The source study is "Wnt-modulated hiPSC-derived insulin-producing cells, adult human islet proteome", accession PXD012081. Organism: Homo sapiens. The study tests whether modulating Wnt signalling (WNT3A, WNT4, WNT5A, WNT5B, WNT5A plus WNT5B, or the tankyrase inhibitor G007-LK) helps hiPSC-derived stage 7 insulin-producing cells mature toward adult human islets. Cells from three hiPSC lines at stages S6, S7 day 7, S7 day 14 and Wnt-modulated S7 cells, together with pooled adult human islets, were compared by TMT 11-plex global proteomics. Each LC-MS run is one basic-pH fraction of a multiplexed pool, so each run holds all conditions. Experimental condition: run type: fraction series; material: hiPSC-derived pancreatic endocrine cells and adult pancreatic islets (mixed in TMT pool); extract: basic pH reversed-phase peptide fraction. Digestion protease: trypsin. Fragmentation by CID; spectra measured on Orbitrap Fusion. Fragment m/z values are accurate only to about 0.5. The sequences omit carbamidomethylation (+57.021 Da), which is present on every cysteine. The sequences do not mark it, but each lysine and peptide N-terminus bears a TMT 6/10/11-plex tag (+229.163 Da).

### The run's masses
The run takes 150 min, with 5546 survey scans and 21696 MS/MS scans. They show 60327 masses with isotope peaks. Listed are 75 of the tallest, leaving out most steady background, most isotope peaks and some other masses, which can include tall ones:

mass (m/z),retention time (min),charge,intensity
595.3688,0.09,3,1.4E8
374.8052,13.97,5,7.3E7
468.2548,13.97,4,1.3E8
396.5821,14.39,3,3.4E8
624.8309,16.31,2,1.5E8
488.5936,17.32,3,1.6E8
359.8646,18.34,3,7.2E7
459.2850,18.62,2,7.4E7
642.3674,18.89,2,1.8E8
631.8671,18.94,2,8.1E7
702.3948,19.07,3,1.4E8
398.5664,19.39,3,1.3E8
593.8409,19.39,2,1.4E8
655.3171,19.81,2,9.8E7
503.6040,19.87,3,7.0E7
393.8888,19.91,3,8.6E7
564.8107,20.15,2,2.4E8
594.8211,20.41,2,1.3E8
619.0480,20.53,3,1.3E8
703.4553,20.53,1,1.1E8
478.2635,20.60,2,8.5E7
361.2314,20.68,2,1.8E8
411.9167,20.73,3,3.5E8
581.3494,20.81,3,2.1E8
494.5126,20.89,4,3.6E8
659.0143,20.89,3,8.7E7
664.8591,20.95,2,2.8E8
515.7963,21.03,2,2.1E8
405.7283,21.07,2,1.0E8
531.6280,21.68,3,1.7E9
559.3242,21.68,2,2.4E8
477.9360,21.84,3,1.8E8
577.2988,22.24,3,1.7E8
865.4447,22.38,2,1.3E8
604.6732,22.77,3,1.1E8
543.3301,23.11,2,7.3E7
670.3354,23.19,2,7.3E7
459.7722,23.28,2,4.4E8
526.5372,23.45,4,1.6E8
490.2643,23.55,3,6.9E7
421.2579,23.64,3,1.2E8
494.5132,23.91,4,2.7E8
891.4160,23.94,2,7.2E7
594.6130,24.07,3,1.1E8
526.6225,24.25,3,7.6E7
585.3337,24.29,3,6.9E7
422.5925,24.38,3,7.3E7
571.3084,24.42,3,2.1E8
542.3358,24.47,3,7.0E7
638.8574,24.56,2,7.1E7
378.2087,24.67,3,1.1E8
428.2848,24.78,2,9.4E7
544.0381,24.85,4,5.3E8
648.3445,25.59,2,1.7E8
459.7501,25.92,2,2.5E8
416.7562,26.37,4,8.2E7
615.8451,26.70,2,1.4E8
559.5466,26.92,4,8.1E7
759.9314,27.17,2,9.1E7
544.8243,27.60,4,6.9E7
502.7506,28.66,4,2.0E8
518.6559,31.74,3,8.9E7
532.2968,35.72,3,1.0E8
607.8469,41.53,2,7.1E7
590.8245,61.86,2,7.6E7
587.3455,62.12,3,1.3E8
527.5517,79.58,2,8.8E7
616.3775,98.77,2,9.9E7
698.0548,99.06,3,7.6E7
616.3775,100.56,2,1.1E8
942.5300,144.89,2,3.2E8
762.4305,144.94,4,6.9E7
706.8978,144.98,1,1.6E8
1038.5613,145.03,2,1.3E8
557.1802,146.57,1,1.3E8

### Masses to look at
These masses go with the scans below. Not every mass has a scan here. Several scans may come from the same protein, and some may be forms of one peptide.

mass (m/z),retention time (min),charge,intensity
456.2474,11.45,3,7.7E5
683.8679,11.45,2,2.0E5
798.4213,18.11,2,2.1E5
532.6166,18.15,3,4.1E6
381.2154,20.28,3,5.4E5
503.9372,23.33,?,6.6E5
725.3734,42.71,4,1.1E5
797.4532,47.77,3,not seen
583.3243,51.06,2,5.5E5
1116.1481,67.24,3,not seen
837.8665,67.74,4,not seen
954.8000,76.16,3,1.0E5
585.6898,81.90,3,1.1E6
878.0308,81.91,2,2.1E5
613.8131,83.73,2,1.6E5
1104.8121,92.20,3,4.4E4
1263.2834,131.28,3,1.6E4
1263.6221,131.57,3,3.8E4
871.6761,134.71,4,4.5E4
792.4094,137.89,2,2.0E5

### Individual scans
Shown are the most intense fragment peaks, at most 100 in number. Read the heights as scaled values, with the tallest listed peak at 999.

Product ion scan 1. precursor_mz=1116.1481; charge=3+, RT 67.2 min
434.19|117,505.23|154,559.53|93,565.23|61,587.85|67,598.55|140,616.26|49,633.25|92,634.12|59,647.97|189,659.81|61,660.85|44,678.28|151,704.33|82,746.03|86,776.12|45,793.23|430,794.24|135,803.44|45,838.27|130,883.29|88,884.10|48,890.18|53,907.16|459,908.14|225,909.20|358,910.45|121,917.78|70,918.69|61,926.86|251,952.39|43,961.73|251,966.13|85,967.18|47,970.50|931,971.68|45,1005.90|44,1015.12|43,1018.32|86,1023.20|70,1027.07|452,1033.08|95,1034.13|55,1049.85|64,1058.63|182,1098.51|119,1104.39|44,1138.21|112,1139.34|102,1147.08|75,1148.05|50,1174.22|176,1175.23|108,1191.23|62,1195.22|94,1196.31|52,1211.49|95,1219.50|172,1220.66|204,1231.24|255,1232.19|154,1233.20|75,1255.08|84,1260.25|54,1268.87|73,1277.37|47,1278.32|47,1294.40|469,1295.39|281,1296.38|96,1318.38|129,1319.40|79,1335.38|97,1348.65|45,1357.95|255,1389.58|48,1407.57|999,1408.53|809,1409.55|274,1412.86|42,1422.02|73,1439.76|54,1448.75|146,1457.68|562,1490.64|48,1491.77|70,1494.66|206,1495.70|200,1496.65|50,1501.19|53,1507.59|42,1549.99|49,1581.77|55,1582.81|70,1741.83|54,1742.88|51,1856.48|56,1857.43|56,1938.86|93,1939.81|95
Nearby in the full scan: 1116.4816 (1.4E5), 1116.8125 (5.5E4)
Ranked matches:
- TSM[Oxidation]ICAGGDGVISSCN[Deamidated]GDSGGPLNCQASDGR - fairly high
Protein: Chymotrypsin-like elastase family member 2A (CELA2A, P08217)
Fragment ions: y4 434.19; y5 505.23; b3 565.23; y6 633.25; y13^2 659.81; b4 678.28; b12^2 704.33; y15^2 746.03; y7-17 776.12; y7 793.23; y7+i 794.24; y16^2 803.44; b5 838.27; y17^2 883.29; y8-17 890.18; y8 907.16; y8+i 908.14; b6 909.20; y18-18^2 917.78; y18^2 926.86; b7 966.13; b7+i 967.18; y19^2 970.50; b18-18^2 1005.90; b8 1023.20; y20^2 1027.07; b19^2 1058.63; b9 1138.21; y11 1174.22; y11+i 1175.23; b10 1195.22; b10+i 1196.31; b23-18^2 1211.49; y25^2 1219.50; b23^2 1220.66; y12 1231.24; y12+i 1232.19; y26^2 1255.08; b11 1294.40; b11+i 1295.39; y13 1318.38; y13+i 1319.40; y27^2 1335.38; b25^2 1357.95; b12-18 1389.58; b12 1407.57; b12+i 1408.53; y15 1490.64; b13 1494.66; b13+i 1495.70; b16 1856.48; b16+i 1857.43

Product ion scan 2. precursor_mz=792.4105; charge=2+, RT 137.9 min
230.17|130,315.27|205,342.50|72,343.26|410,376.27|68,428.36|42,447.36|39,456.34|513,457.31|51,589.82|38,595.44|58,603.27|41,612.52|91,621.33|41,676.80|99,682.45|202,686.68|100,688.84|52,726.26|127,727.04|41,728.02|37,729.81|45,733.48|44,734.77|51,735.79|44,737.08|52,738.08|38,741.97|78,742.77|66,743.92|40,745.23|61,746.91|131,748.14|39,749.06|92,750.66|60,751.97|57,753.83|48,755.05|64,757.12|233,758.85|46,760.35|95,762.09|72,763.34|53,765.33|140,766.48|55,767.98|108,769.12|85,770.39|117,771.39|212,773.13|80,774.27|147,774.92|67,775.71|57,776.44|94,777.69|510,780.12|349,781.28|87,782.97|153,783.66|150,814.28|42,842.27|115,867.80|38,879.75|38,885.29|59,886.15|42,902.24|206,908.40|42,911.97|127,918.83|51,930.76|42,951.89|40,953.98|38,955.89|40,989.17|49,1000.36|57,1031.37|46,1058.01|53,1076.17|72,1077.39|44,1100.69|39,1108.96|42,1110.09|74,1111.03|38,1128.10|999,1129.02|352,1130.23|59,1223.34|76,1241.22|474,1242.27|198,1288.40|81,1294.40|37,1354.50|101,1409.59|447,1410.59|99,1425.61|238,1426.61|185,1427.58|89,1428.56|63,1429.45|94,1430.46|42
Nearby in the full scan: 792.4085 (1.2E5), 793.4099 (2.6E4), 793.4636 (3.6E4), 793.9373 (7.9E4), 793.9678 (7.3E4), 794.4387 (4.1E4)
Ranked matches:
- ILPECFSFADR - high
Protein: Serine/threonine-protein kinase/endoribonuclease IRE1 (ERN1, O75460)
Fragment ions: a1 315.27; b1 343.26; a2 428.36; b2 456.34; b2+i 457.31; b4 682.45; parent-18^2 783.66; b5 842.27; y7-17 885.29; y7-17+i 886.15; y7 902.24; y8 1031.37; y9 1128.10; y9+i 1129.02; y10 1241.22; y10+i 1242.27; b10 1409.59; b10+i 1410.59

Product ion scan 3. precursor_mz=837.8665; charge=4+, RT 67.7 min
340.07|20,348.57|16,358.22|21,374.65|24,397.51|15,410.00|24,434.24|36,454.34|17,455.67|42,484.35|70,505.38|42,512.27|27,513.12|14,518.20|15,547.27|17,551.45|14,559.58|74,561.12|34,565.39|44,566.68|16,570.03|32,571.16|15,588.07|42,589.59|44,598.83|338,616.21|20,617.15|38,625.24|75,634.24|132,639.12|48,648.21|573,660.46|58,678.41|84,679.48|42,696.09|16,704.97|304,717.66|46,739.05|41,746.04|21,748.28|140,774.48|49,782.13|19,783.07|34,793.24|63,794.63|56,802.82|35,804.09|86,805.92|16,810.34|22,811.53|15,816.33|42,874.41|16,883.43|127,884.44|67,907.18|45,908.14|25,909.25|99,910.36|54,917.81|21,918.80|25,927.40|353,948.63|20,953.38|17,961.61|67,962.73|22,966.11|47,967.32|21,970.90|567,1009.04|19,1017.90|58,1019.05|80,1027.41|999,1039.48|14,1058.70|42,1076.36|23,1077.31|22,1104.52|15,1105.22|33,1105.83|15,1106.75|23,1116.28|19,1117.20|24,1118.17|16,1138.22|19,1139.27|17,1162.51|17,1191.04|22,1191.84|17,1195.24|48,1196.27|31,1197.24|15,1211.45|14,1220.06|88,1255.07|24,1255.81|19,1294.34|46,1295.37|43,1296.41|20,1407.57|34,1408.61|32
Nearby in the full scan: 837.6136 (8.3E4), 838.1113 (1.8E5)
Ranked matches:
- TSM[Oxidation]ICAGGDGVISSCNGDSGGPLNCQ[Deamidated]ASDGR at M+2 - very low
- TSM[Oxidation]ICAGGDGVISSCN[Deamidated]GDSGGPLNCQASDGR at M+2 - very low
- TSM[Oxidation]ICAGGDGVISSCNGDSGGPLN[Deamidated]CQASDGR at M+2 - very low
- TSM[Oxidation]ICAGGDGVISSCNGDSGGPLNCQASDGR at M+3 - very low
Protein: Chymotrypsin-like elastase family member 2A (CELA2A, P08217)
Fragment ions under the best match: y4 434.24; y5 505.38; b3 565.39; y6 634.24; b4 678.41; b4+i 679.48; b13^2 748.28; y17^2 883.43; b6 909.25; b6+i 910.36; y20^2 1027.41; y24^2 1191.04; y26^2 1255.07; b12 1407.57; b12+i 1408.61

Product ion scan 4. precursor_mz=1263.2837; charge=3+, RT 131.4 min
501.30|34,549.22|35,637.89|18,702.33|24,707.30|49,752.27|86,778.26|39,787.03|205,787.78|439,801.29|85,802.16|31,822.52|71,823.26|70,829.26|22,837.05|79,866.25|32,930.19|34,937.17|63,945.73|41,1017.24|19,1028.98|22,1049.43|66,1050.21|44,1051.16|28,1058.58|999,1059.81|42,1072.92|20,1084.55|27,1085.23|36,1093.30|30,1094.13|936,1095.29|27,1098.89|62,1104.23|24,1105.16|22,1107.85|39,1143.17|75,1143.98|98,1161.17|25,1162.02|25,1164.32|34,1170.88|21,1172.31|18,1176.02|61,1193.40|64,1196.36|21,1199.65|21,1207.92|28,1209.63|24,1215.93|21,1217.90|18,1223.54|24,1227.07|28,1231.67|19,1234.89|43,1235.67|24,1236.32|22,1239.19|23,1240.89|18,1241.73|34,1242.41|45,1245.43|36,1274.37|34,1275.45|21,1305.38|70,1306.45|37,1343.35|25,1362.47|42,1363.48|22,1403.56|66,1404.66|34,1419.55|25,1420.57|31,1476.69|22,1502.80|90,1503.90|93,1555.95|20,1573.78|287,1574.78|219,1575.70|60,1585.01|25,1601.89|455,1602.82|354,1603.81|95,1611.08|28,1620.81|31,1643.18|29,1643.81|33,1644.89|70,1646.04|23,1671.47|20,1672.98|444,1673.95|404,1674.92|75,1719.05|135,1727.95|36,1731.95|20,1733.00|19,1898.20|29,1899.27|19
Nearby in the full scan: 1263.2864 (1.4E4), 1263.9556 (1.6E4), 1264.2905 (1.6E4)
Ranked matches:
- LASPSGSTSSGLEVVAPEGTSAPGGGPGTLDDSATICR - high
Protein: Transcription intermediary factor 1-beta (TRIM28, Q13263)
Fragment ions: b3 501.30; y4 549.22; y6 707.30; b14^2 752.27; y16^2 787.78; b15^2 or a7 801.29; y7 822.52; y22^2 1058.58; y23^2 1094.13; y24^2 1143.98; y14 1419.55; y15 1476.69; b14 1502.80; b14+i 1503.90; y16 1573.78; y16+i 1574.78; b15 1601.89; b15+i 1602.82; b16 1672.98; b16+i 1673.95; y18 1731.95; y18+i 1733.00

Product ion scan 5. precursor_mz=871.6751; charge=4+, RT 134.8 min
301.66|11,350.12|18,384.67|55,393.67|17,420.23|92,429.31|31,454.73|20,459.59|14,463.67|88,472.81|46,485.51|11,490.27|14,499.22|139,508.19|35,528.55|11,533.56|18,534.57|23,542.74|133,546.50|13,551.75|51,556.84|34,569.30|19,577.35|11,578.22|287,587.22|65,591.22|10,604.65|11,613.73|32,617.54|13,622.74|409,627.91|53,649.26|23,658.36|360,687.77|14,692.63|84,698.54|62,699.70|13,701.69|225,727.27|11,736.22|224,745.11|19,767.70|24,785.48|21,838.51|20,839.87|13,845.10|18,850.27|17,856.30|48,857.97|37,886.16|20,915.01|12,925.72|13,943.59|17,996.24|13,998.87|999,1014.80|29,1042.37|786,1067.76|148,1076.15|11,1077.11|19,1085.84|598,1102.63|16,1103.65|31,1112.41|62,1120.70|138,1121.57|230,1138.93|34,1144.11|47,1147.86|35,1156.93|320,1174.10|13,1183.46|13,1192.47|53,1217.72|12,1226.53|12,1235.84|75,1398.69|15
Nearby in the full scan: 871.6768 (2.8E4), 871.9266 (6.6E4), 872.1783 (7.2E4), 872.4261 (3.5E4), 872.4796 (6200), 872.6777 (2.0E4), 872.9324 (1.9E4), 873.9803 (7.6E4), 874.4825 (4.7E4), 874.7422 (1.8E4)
Ranked matches:
- APSAAASASASAAASSPAGGGAEALELLEHCGVCR - fairly high
Protein: Transcription intermediary factor 1-beta (TRIM28, Q13263)
Fragment ions: b6 698.54; b6+i 699.70; b15^2 701.69; b7 785.48; b8-18 838.51; b8 856.30; y19^2 998.87; y20^2 1042.37; y21^2 1085.84; y22^2 1120.70; y23^2 1156.93; y25^2 1235.84

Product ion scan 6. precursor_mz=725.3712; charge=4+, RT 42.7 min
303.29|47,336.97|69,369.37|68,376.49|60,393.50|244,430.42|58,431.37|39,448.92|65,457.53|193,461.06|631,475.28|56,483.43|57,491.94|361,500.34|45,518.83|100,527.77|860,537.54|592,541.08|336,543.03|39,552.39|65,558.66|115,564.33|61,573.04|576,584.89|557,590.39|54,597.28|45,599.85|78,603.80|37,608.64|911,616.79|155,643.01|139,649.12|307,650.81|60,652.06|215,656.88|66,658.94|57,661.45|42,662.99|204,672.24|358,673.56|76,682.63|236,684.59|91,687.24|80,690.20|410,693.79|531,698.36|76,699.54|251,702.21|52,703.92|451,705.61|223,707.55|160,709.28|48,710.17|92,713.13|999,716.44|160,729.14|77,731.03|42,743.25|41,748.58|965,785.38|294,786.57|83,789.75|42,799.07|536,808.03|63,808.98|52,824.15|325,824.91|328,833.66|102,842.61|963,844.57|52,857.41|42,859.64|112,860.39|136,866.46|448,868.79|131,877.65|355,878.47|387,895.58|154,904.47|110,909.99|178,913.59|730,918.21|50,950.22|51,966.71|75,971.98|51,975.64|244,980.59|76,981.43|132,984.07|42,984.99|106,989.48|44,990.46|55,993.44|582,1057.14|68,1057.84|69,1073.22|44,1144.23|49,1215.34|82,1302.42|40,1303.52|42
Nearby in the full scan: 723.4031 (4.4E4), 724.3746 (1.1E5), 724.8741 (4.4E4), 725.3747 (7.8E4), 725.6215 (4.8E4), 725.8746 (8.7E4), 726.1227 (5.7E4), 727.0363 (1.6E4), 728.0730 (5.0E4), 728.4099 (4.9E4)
Ranked matches:
- EAQNLQCAASTAQESCPPKPPR - high
Protein: C2 domain-containing protein 2 (C2CD2, Q9Y426)
Fragment ions: y3 369.37; y6^2 461.06; b10^2 652.06; y16^3 662.99; b4 672.24; y17^3 705.61; y10^2 713.13; y11^2 748.58; b5 785.38; b5+i 786.57; y12^2 799.07; y20^3 824.15; y13^2 842.61; b14^2 866.46; b6-18 895.58; y15-18^2 904.47; b15^2 909.99; y15^2 or b6 913.59; y16^2 993.44; b9 1215.34

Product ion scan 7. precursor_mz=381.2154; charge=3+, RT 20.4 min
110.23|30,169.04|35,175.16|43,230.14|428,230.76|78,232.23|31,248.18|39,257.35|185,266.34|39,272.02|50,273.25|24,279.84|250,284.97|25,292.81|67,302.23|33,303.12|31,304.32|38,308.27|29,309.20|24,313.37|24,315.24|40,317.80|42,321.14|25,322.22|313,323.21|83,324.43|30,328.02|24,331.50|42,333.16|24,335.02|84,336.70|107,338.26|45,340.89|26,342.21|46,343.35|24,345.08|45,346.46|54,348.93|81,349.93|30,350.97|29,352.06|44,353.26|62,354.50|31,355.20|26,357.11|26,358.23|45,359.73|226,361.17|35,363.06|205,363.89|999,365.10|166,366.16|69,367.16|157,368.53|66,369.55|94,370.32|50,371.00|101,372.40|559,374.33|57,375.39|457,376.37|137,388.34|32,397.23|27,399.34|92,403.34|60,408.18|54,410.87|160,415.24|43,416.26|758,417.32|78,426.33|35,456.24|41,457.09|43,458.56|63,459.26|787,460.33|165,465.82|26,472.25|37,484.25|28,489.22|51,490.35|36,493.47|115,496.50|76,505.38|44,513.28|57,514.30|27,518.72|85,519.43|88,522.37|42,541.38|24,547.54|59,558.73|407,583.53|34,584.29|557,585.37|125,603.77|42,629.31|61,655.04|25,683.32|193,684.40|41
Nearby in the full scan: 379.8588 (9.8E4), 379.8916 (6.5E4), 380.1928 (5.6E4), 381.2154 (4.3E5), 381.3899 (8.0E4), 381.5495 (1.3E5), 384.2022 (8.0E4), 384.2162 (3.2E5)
Ranked matches:
- GEPAVHFR - high
Protein: Tyrosine-protein kinase receptor TYRO3 (TYRO3, Q06418)
Fragment ions: y1 175.16; y3^2 230.14; b3^2 257.35; y4^2 279.84; y2 322.22; y6^2 363.89; parent-18^3 375.39; b6^2 410.87; b2 416.26; b2+i 417.32; y3 459.26; y3+i 460.33; b3 513.28; b4 584.29; b4+i 585.37; y5 629.31; b5 683.32; b5+i 684.40

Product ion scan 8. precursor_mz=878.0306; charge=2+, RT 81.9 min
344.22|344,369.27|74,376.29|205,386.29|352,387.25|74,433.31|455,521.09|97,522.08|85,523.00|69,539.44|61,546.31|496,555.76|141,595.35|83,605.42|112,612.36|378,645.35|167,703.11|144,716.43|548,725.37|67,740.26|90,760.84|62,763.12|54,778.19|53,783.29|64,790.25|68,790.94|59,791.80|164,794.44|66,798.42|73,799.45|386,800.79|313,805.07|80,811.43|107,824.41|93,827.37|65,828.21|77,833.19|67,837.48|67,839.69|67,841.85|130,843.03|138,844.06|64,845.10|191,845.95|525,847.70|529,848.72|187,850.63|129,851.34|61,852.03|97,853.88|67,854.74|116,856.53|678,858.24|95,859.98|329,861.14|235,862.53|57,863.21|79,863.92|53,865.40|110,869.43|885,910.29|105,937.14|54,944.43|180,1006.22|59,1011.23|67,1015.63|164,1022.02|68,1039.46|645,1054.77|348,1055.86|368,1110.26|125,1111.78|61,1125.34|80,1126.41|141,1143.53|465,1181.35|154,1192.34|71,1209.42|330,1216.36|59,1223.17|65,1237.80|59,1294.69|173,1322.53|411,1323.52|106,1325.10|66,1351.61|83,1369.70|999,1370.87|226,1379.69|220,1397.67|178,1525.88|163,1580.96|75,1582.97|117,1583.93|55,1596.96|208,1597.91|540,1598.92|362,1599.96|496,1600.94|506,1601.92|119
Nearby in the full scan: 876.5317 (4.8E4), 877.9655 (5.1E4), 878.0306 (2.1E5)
Ranked matches:
- RPEQAVEAVLGK - high
Protein: Lethal(2) giant larvae protein homolog 1 (LLGL1, Q15334)
Fragment ions: y1 376.29; b1 386.29; b1+i 387.25; y2 433.31; y3 546.31; b8^2 555.76; b3-17 595.35; b9^2 605.42; b3 612.36; y4 645.35; y5 716.43; b4 740.26; a5 783.29; b5-17 794.44; b5 811.43; y6-18 827.37; b6 910.29; y7 944.43; y8 1015.63; b7 1039.46; y9 1143.53; b9 1209.42; a10 1294.69; b10 1322.53; b10+i 1323.52; y11-18 or a11 1351.61; y11 1369.70; y11+i 1370.87; b11 1379.69

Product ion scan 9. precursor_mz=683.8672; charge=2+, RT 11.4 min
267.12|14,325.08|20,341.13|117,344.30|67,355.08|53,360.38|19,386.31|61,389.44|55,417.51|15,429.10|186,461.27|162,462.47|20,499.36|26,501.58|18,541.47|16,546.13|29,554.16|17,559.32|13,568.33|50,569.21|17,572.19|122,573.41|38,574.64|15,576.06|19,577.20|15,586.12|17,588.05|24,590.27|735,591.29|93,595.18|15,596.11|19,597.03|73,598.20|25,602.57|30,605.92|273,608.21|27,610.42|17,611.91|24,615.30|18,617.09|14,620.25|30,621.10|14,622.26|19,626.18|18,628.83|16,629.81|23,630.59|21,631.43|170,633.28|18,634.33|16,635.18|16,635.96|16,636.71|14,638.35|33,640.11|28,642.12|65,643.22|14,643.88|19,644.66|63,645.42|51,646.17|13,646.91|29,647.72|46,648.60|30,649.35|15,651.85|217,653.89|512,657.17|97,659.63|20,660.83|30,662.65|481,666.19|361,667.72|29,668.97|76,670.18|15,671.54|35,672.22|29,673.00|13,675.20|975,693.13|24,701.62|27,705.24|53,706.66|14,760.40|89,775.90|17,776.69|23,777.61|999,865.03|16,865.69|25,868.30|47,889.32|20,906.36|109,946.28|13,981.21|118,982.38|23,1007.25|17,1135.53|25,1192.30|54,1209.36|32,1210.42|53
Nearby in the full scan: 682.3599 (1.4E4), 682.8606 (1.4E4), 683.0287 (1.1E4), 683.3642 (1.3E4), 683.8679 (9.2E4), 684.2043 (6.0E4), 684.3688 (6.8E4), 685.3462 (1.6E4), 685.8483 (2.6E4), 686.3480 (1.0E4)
Ranked matches:
- RIYDETQGR - high
Protein: Structural maintenance of chromosomes flexible hinge domain-containing protein 1 (SMCHD1, A6NHR9)
Fragment ions: b1 386.31; y4 461.27; b2 499.36; y5-18 572.19; y5 590.27; y5+i 591.29; b3 662.65; parent-18^2 675.20; y6 705.24; b4-17 760.40; b4 777.61; y7 868.30; b5 906.36; y8 981.21; y8+i 982.38; b7 1135.53

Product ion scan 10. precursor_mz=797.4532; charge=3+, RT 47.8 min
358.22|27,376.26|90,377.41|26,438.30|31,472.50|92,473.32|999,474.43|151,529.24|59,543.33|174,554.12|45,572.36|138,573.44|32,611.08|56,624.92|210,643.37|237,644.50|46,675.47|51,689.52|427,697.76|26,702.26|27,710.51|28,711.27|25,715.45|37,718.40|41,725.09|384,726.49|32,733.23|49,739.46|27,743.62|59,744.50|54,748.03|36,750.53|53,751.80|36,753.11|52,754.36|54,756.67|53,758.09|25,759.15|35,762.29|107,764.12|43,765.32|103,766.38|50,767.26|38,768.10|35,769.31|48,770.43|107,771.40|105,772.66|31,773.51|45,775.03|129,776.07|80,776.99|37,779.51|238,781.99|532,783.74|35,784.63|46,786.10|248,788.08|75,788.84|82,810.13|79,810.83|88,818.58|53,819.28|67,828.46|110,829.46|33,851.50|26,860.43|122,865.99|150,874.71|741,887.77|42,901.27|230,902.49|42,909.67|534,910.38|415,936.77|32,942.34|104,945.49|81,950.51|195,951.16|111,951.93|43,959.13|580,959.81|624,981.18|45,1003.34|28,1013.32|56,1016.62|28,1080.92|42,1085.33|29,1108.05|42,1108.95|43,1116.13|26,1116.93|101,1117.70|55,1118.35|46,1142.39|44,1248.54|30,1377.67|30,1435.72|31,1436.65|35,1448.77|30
Ranked matches:
- QKCPLYEANGQAVPK - high
Protein: Lysine-specific histone demethylase 1A (KDM1A, O60341)
Fragment ions: y1 376.26; y1+i 377.41; y2 473.32; y2+i 474.43; b5^2 543.33; y3 572.36; y3+i 573.44; b6^2 624.92; y4 643.37; y4+i 644.50; b7^2 689.52; b2 715.45; b8^2 725.09; b9^2 781.99; b10^2 810.83; y6 828.46; y6+i 829.46; b11^2 874.71; b12^2 909.67; y7 942.34; b13-18^2 950.51; b13^2 959.81; b6 1248.54; b7 1377.67; b8 1448.77

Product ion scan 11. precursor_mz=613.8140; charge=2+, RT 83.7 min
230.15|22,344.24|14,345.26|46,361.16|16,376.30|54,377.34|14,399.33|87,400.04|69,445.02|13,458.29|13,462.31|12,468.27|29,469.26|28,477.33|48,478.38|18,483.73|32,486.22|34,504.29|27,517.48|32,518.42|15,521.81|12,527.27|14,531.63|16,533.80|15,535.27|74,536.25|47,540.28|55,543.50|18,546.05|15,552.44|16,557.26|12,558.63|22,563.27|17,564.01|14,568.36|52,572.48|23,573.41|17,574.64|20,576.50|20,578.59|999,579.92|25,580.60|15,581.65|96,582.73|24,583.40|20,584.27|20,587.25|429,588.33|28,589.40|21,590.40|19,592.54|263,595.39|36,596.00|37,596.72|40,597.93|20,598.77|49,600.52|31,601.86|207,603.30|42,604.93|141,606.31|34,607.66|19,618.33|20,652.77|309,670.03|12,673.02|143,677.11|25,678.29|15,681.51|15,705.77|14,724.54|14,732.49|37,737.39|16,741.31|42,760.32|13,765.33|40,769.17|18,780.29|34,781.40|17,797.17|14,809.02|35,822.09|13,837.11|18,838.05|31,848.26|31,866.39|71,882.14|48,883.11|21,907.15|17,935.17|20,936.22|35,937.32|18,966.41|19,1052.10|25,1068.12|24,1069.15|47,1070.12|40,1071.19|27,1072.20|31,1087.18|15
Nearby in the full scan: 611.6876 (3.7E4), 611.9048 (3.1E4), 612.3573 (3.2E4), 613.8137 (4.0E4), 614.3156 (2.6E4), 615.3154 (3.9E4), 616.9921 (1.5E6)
Ranked matches:
- DLCFTWR - fairly high
Protein: Structural maintenance of chromosomes flexible hinge domain-containing protein 1 (SMCHD1, A6NHR9)
Fragment ions: b1 345.26; parent-18^2 604.93; b4 765.33; b5 866.39

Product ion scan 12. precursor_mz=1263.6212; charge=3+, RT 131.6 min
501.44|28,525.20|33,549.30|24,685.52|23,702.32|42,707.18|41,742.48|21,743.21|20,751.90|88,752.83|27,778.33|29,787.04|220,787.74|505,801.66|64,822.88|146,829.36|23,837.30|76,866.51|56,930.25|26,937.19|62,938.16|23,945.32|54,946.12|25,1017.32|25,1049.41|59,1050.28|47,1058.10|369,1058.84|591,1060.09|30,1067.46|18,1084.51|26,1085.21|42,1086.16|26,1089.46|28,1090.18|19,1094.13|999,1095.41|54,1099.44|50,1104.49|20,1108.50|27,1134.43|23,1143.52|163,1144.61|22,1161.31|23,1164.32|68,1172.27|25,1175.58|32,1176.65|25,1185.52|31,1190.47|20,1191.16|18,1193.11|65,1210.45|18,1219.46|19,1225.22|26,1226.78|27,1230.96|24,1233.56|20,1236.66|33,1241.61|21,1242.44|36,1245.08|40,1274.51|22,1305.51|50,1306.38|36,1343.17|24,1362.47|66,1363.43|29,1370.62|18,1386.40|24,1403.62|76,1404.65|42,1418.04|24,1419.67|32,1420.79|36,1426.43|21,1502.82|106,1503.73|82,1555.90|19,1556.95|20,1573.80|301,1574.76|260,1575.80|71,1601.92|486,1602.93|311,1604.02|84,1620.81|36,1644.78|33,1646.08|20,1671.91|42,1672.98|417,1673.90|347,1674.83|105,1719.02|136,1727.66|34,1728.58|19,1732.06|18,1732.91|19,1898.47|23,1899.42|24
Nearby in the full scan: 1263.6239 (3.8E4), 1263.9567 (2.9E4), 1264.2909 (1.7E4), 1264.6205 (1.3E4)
Ranked matches:
- LASPSGSTSSGLEVVAPEGTSAPGGGPGTLDDSATICR at M+1 - fairly high
Protein: Transcription intermediary factor 1-beta (TRIM28, Q13263)
Fragment ions: b3 501.44; y4 549.30; b5 685.52; b6 742.48; b14^2 751.90; y16^2 787.74; y17^2 822.88; y22^2 1058.84; y23^2 1094.13; y24^2 1143.52; y25^2 1193.11; y29^2 1386.40; y14 1419.67; b30^2 1426.43; b14 1502.82; b14+i 1503.73; y16 1573.80; y16+i 1574.76; b15 1601.92; b15+i 1602.93; y17 1644.78; b16 1672.98; b16+i 1673.90

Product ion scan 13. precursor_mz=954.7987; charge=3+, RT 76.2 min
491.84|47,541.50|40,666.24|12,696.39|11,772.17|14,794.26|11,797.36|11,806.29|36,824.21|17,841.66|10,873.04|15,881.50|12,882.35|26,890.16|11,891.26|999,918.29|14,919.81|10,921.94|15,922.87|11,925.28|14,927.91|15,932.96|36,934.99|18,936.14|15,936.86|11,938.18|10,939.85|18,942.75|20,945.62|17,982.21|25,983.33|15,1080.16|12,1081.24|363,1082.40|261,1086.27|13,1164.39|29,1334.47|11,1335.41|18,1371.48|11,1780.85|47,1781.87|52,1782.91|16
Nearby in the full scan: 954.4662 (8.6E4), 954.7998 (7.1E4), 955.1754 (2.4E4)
Ranked matches:
- TTTYTQGVPPSQGDLEYQMSTTAR at M+1 - fairly high
Protein: Junction plakoglobin (JUP, P14923)
Fragment ions: b7^2 491.84; y16^2 891.26; b7 982.21; b7+i 983.33; b8 1081.24; b8+i 1082.40; b19^2 1164.39; y16 1780.85; y16+i 1781.87

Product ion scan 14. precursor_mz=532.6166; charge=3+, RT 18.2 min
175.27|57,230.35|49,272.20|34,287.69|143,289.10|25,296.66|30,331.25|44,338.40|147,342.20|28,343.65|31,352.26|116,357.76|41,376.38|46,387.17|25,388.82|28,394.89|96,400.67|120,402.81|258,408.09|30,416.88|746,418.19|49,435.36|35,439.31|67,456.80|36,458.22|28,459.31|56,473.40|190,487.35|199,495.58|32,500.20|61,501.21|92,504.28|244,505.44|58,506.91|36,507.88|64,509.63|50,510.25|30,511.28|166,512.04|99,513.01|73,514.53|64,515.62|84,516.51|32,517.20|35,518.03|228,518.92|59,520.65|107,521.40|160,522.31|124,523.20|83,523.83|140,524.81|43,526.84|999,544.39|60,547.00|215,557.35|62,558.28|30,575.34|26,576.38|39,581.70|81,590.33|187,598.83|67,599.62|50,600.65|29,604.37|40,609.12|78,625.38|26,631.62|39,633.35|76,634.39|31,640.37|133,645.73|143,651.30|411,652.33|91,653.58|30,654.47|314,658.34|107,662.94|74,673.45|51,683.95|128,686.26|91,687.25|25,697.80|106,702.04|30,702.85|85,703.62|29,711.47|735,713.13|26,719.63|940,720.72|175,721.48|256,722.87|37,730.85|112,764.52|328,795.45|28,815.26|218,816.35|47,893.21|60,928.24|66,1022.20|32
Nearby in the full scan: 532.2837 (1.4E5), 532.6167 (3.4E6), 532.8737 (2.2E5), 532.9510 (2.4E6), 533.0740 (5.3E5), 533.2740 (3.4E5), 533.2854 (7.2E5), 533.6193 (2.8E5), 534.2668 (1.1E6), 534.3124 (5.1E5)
Ranked matches:
- TSREEIFSQNR - high
Protein: Myosin-14 (MYH14, Q7Z406)
Fragment ions: y1 175.27; b3^2 287.69; y2 289.10; b1 331.25; b4^2 352.26; b5^2 416.88; b2 418.19; b6^2 473.40; y4 504.28; y4+i 505.44; parent-18^3 526.84; b7^2 547.00; y5 651.30; y5+i 652.33; b9^2 654.47; b10^2 711.47; y6 764.52

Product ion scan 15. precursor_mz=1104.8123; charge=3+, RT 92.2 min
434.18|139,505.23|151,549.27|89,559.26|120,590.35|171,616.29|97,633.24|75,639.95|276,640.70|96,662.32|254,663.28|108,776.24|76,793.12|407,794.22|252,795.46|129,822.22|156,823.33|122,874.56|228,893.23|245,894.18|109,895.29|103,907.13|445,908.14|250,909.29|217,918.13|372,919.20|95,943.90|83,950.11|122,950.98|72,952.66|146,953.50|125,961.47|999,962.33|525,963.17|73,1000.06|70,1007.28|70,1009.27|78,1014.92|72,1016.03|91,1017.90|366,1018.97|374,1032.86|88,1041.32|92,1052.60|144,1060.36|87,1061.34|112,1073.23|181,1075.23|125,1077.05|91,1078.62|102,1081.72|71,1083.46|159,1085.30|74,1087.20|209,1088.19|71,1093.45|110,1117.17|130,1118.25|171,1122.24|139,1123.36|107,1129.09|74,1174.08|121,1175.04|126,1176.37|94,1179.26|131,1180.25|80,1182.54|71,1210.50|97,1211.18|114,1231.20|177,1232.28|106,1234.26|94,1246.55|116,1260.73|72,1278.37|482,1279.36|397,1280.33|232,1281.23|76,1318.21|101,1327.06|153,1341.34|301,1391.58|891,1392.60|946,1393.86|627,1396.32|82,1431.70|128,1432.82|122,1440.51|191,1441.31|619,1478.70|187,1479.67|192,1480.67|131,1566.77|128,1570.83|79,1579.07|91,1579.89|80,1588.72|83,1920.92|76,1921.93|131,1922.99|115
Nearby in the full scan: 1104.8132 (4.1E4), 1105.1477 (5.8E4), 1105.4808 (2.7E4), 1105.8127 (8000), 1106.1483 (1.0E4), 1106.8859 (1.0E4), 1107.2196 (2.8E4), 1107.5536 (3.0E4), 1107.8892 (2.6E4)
Relative to scan 1, this peptide measures about 34.01 Da lighter. Recurring here: scan 1's y4, y5, y6, y7, y8, y12 and y13. Moved by the same mass, divided by the ion's charge: scan 1's b19^2 to 1041.32.
Ranked matches:
- TSMICAGGDGVISSCN[Ammonia-loss]GDSGGPLNCQASDGR - medium
Protein: Chymotrypsin-like elastase family member 2A (CELA2A, P08217), if the peptide is right
Fragment ions: y4 434.18; y5 505.23; b3 549.27; y10^2 559.26; y12^2 616.29; y6 633.24; b4 662.32; b4+i 663.28; y7-17 776.24; y7 793.12; b5 822.22; y17^2 874.56; b6 893.23; b6+i 894.18; y8 907.13; y8+i 908.14; y18^2 918.13; b7 950.11; b7+i 950.98; y19^2 961.47; b8 1007.28; y20^2 1017.90; b19^2 1041.32; y10 1117.17; b9 1122.24; b9+i 1123.36; b10 1179.26; b10+i 1180.25; y25^2 1210.50; y12 1231.20; y12+i 1232.28; b24^2 1260.73; b11 1278.37; b11+i 1279.36; y13 1318.21; b12 1391.58; b12+i 1392.60; b13 1478.70; b13+i 1479.67

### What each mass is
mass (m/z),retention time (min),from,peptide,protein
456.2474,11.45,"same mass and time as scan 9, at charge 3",RIYDETQGR,SMCHD1
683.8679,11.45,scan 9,RIYDETQGR,SMCHD1
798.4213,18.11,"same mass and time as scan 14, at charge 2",TSREEIFSQNR,MYH14
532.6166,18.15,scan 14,TSREEIFSQNR,MYH14
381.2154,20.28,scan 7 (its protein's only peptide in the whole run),GEPAVHFR,TYRO3 (rests on one peptide)
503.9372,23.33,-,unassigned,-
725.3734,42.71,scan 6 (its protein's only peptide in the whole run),EAQNLQCAASTAQESCPPKPPR,C2CD2 (rests on one peptide)
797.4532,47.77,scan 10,QKCPLYEANGQAVPK,KDM1A
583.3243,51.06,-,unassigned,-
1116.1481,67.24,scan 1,TSM[Oxidation]ICAGGDGVISSCN[Deamidated]GDSGGPLNCQASDGR,CELA2A
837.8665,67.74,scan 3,TSM[Oxidation]ICAGGDGVISSCNGDSGGPLNCQ[Deamidated]ASDGR at M+2 (uncertain),CELA2A
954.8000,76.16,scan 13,TTTYTQGVPPSQGDLEYQMSTTAR at M+1,JUP
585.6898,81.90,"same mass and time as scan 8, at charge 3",RPEQAVEAVLGK,LLGL1
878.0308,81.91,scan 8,RPEQAVEAVLGK,LLGL1
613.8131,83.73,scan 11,DLCFTWR,SMCHD1
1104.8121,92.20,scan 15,TSMICAGGDGVISSCN[Ammonia-loss]GDSGGPLNCQASDGR (uncertain),"CELA2A, if the peptide is right"
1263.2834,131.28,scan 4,LASPSGSTSSGLEVVAPEGTSAPGGGPGTLDDSATICR,TRIM28
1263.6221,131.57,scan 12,LASPSGSTSSGLEVVAPEGTSAPGGGPGTLDDSATICR at M+1,TRIM28
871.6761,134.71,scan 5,APSAAASASASAAASSPAGGGAEALELLEHCGVCR,TRIM28
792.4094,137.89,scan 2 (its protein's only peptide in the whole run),ILPECFSFADR,ERN1 (rests on one peptide)

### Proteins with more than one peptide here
- Scans 4, 5 and 12: 2 peptides of Transcription intermediary factor 1-beta (TRIM28, Q13263). These scans cover residues 35-69 and 592-629 of its 835 residues.
- Scans 9 and 11: 2 peptides of Structural maintenance of chromosomes flexible hinge domain-containing protein 1 (SMCHD1, A6NHR9). These scans cover residues 1233-1239 and 1762-1770 of its 2005 residues.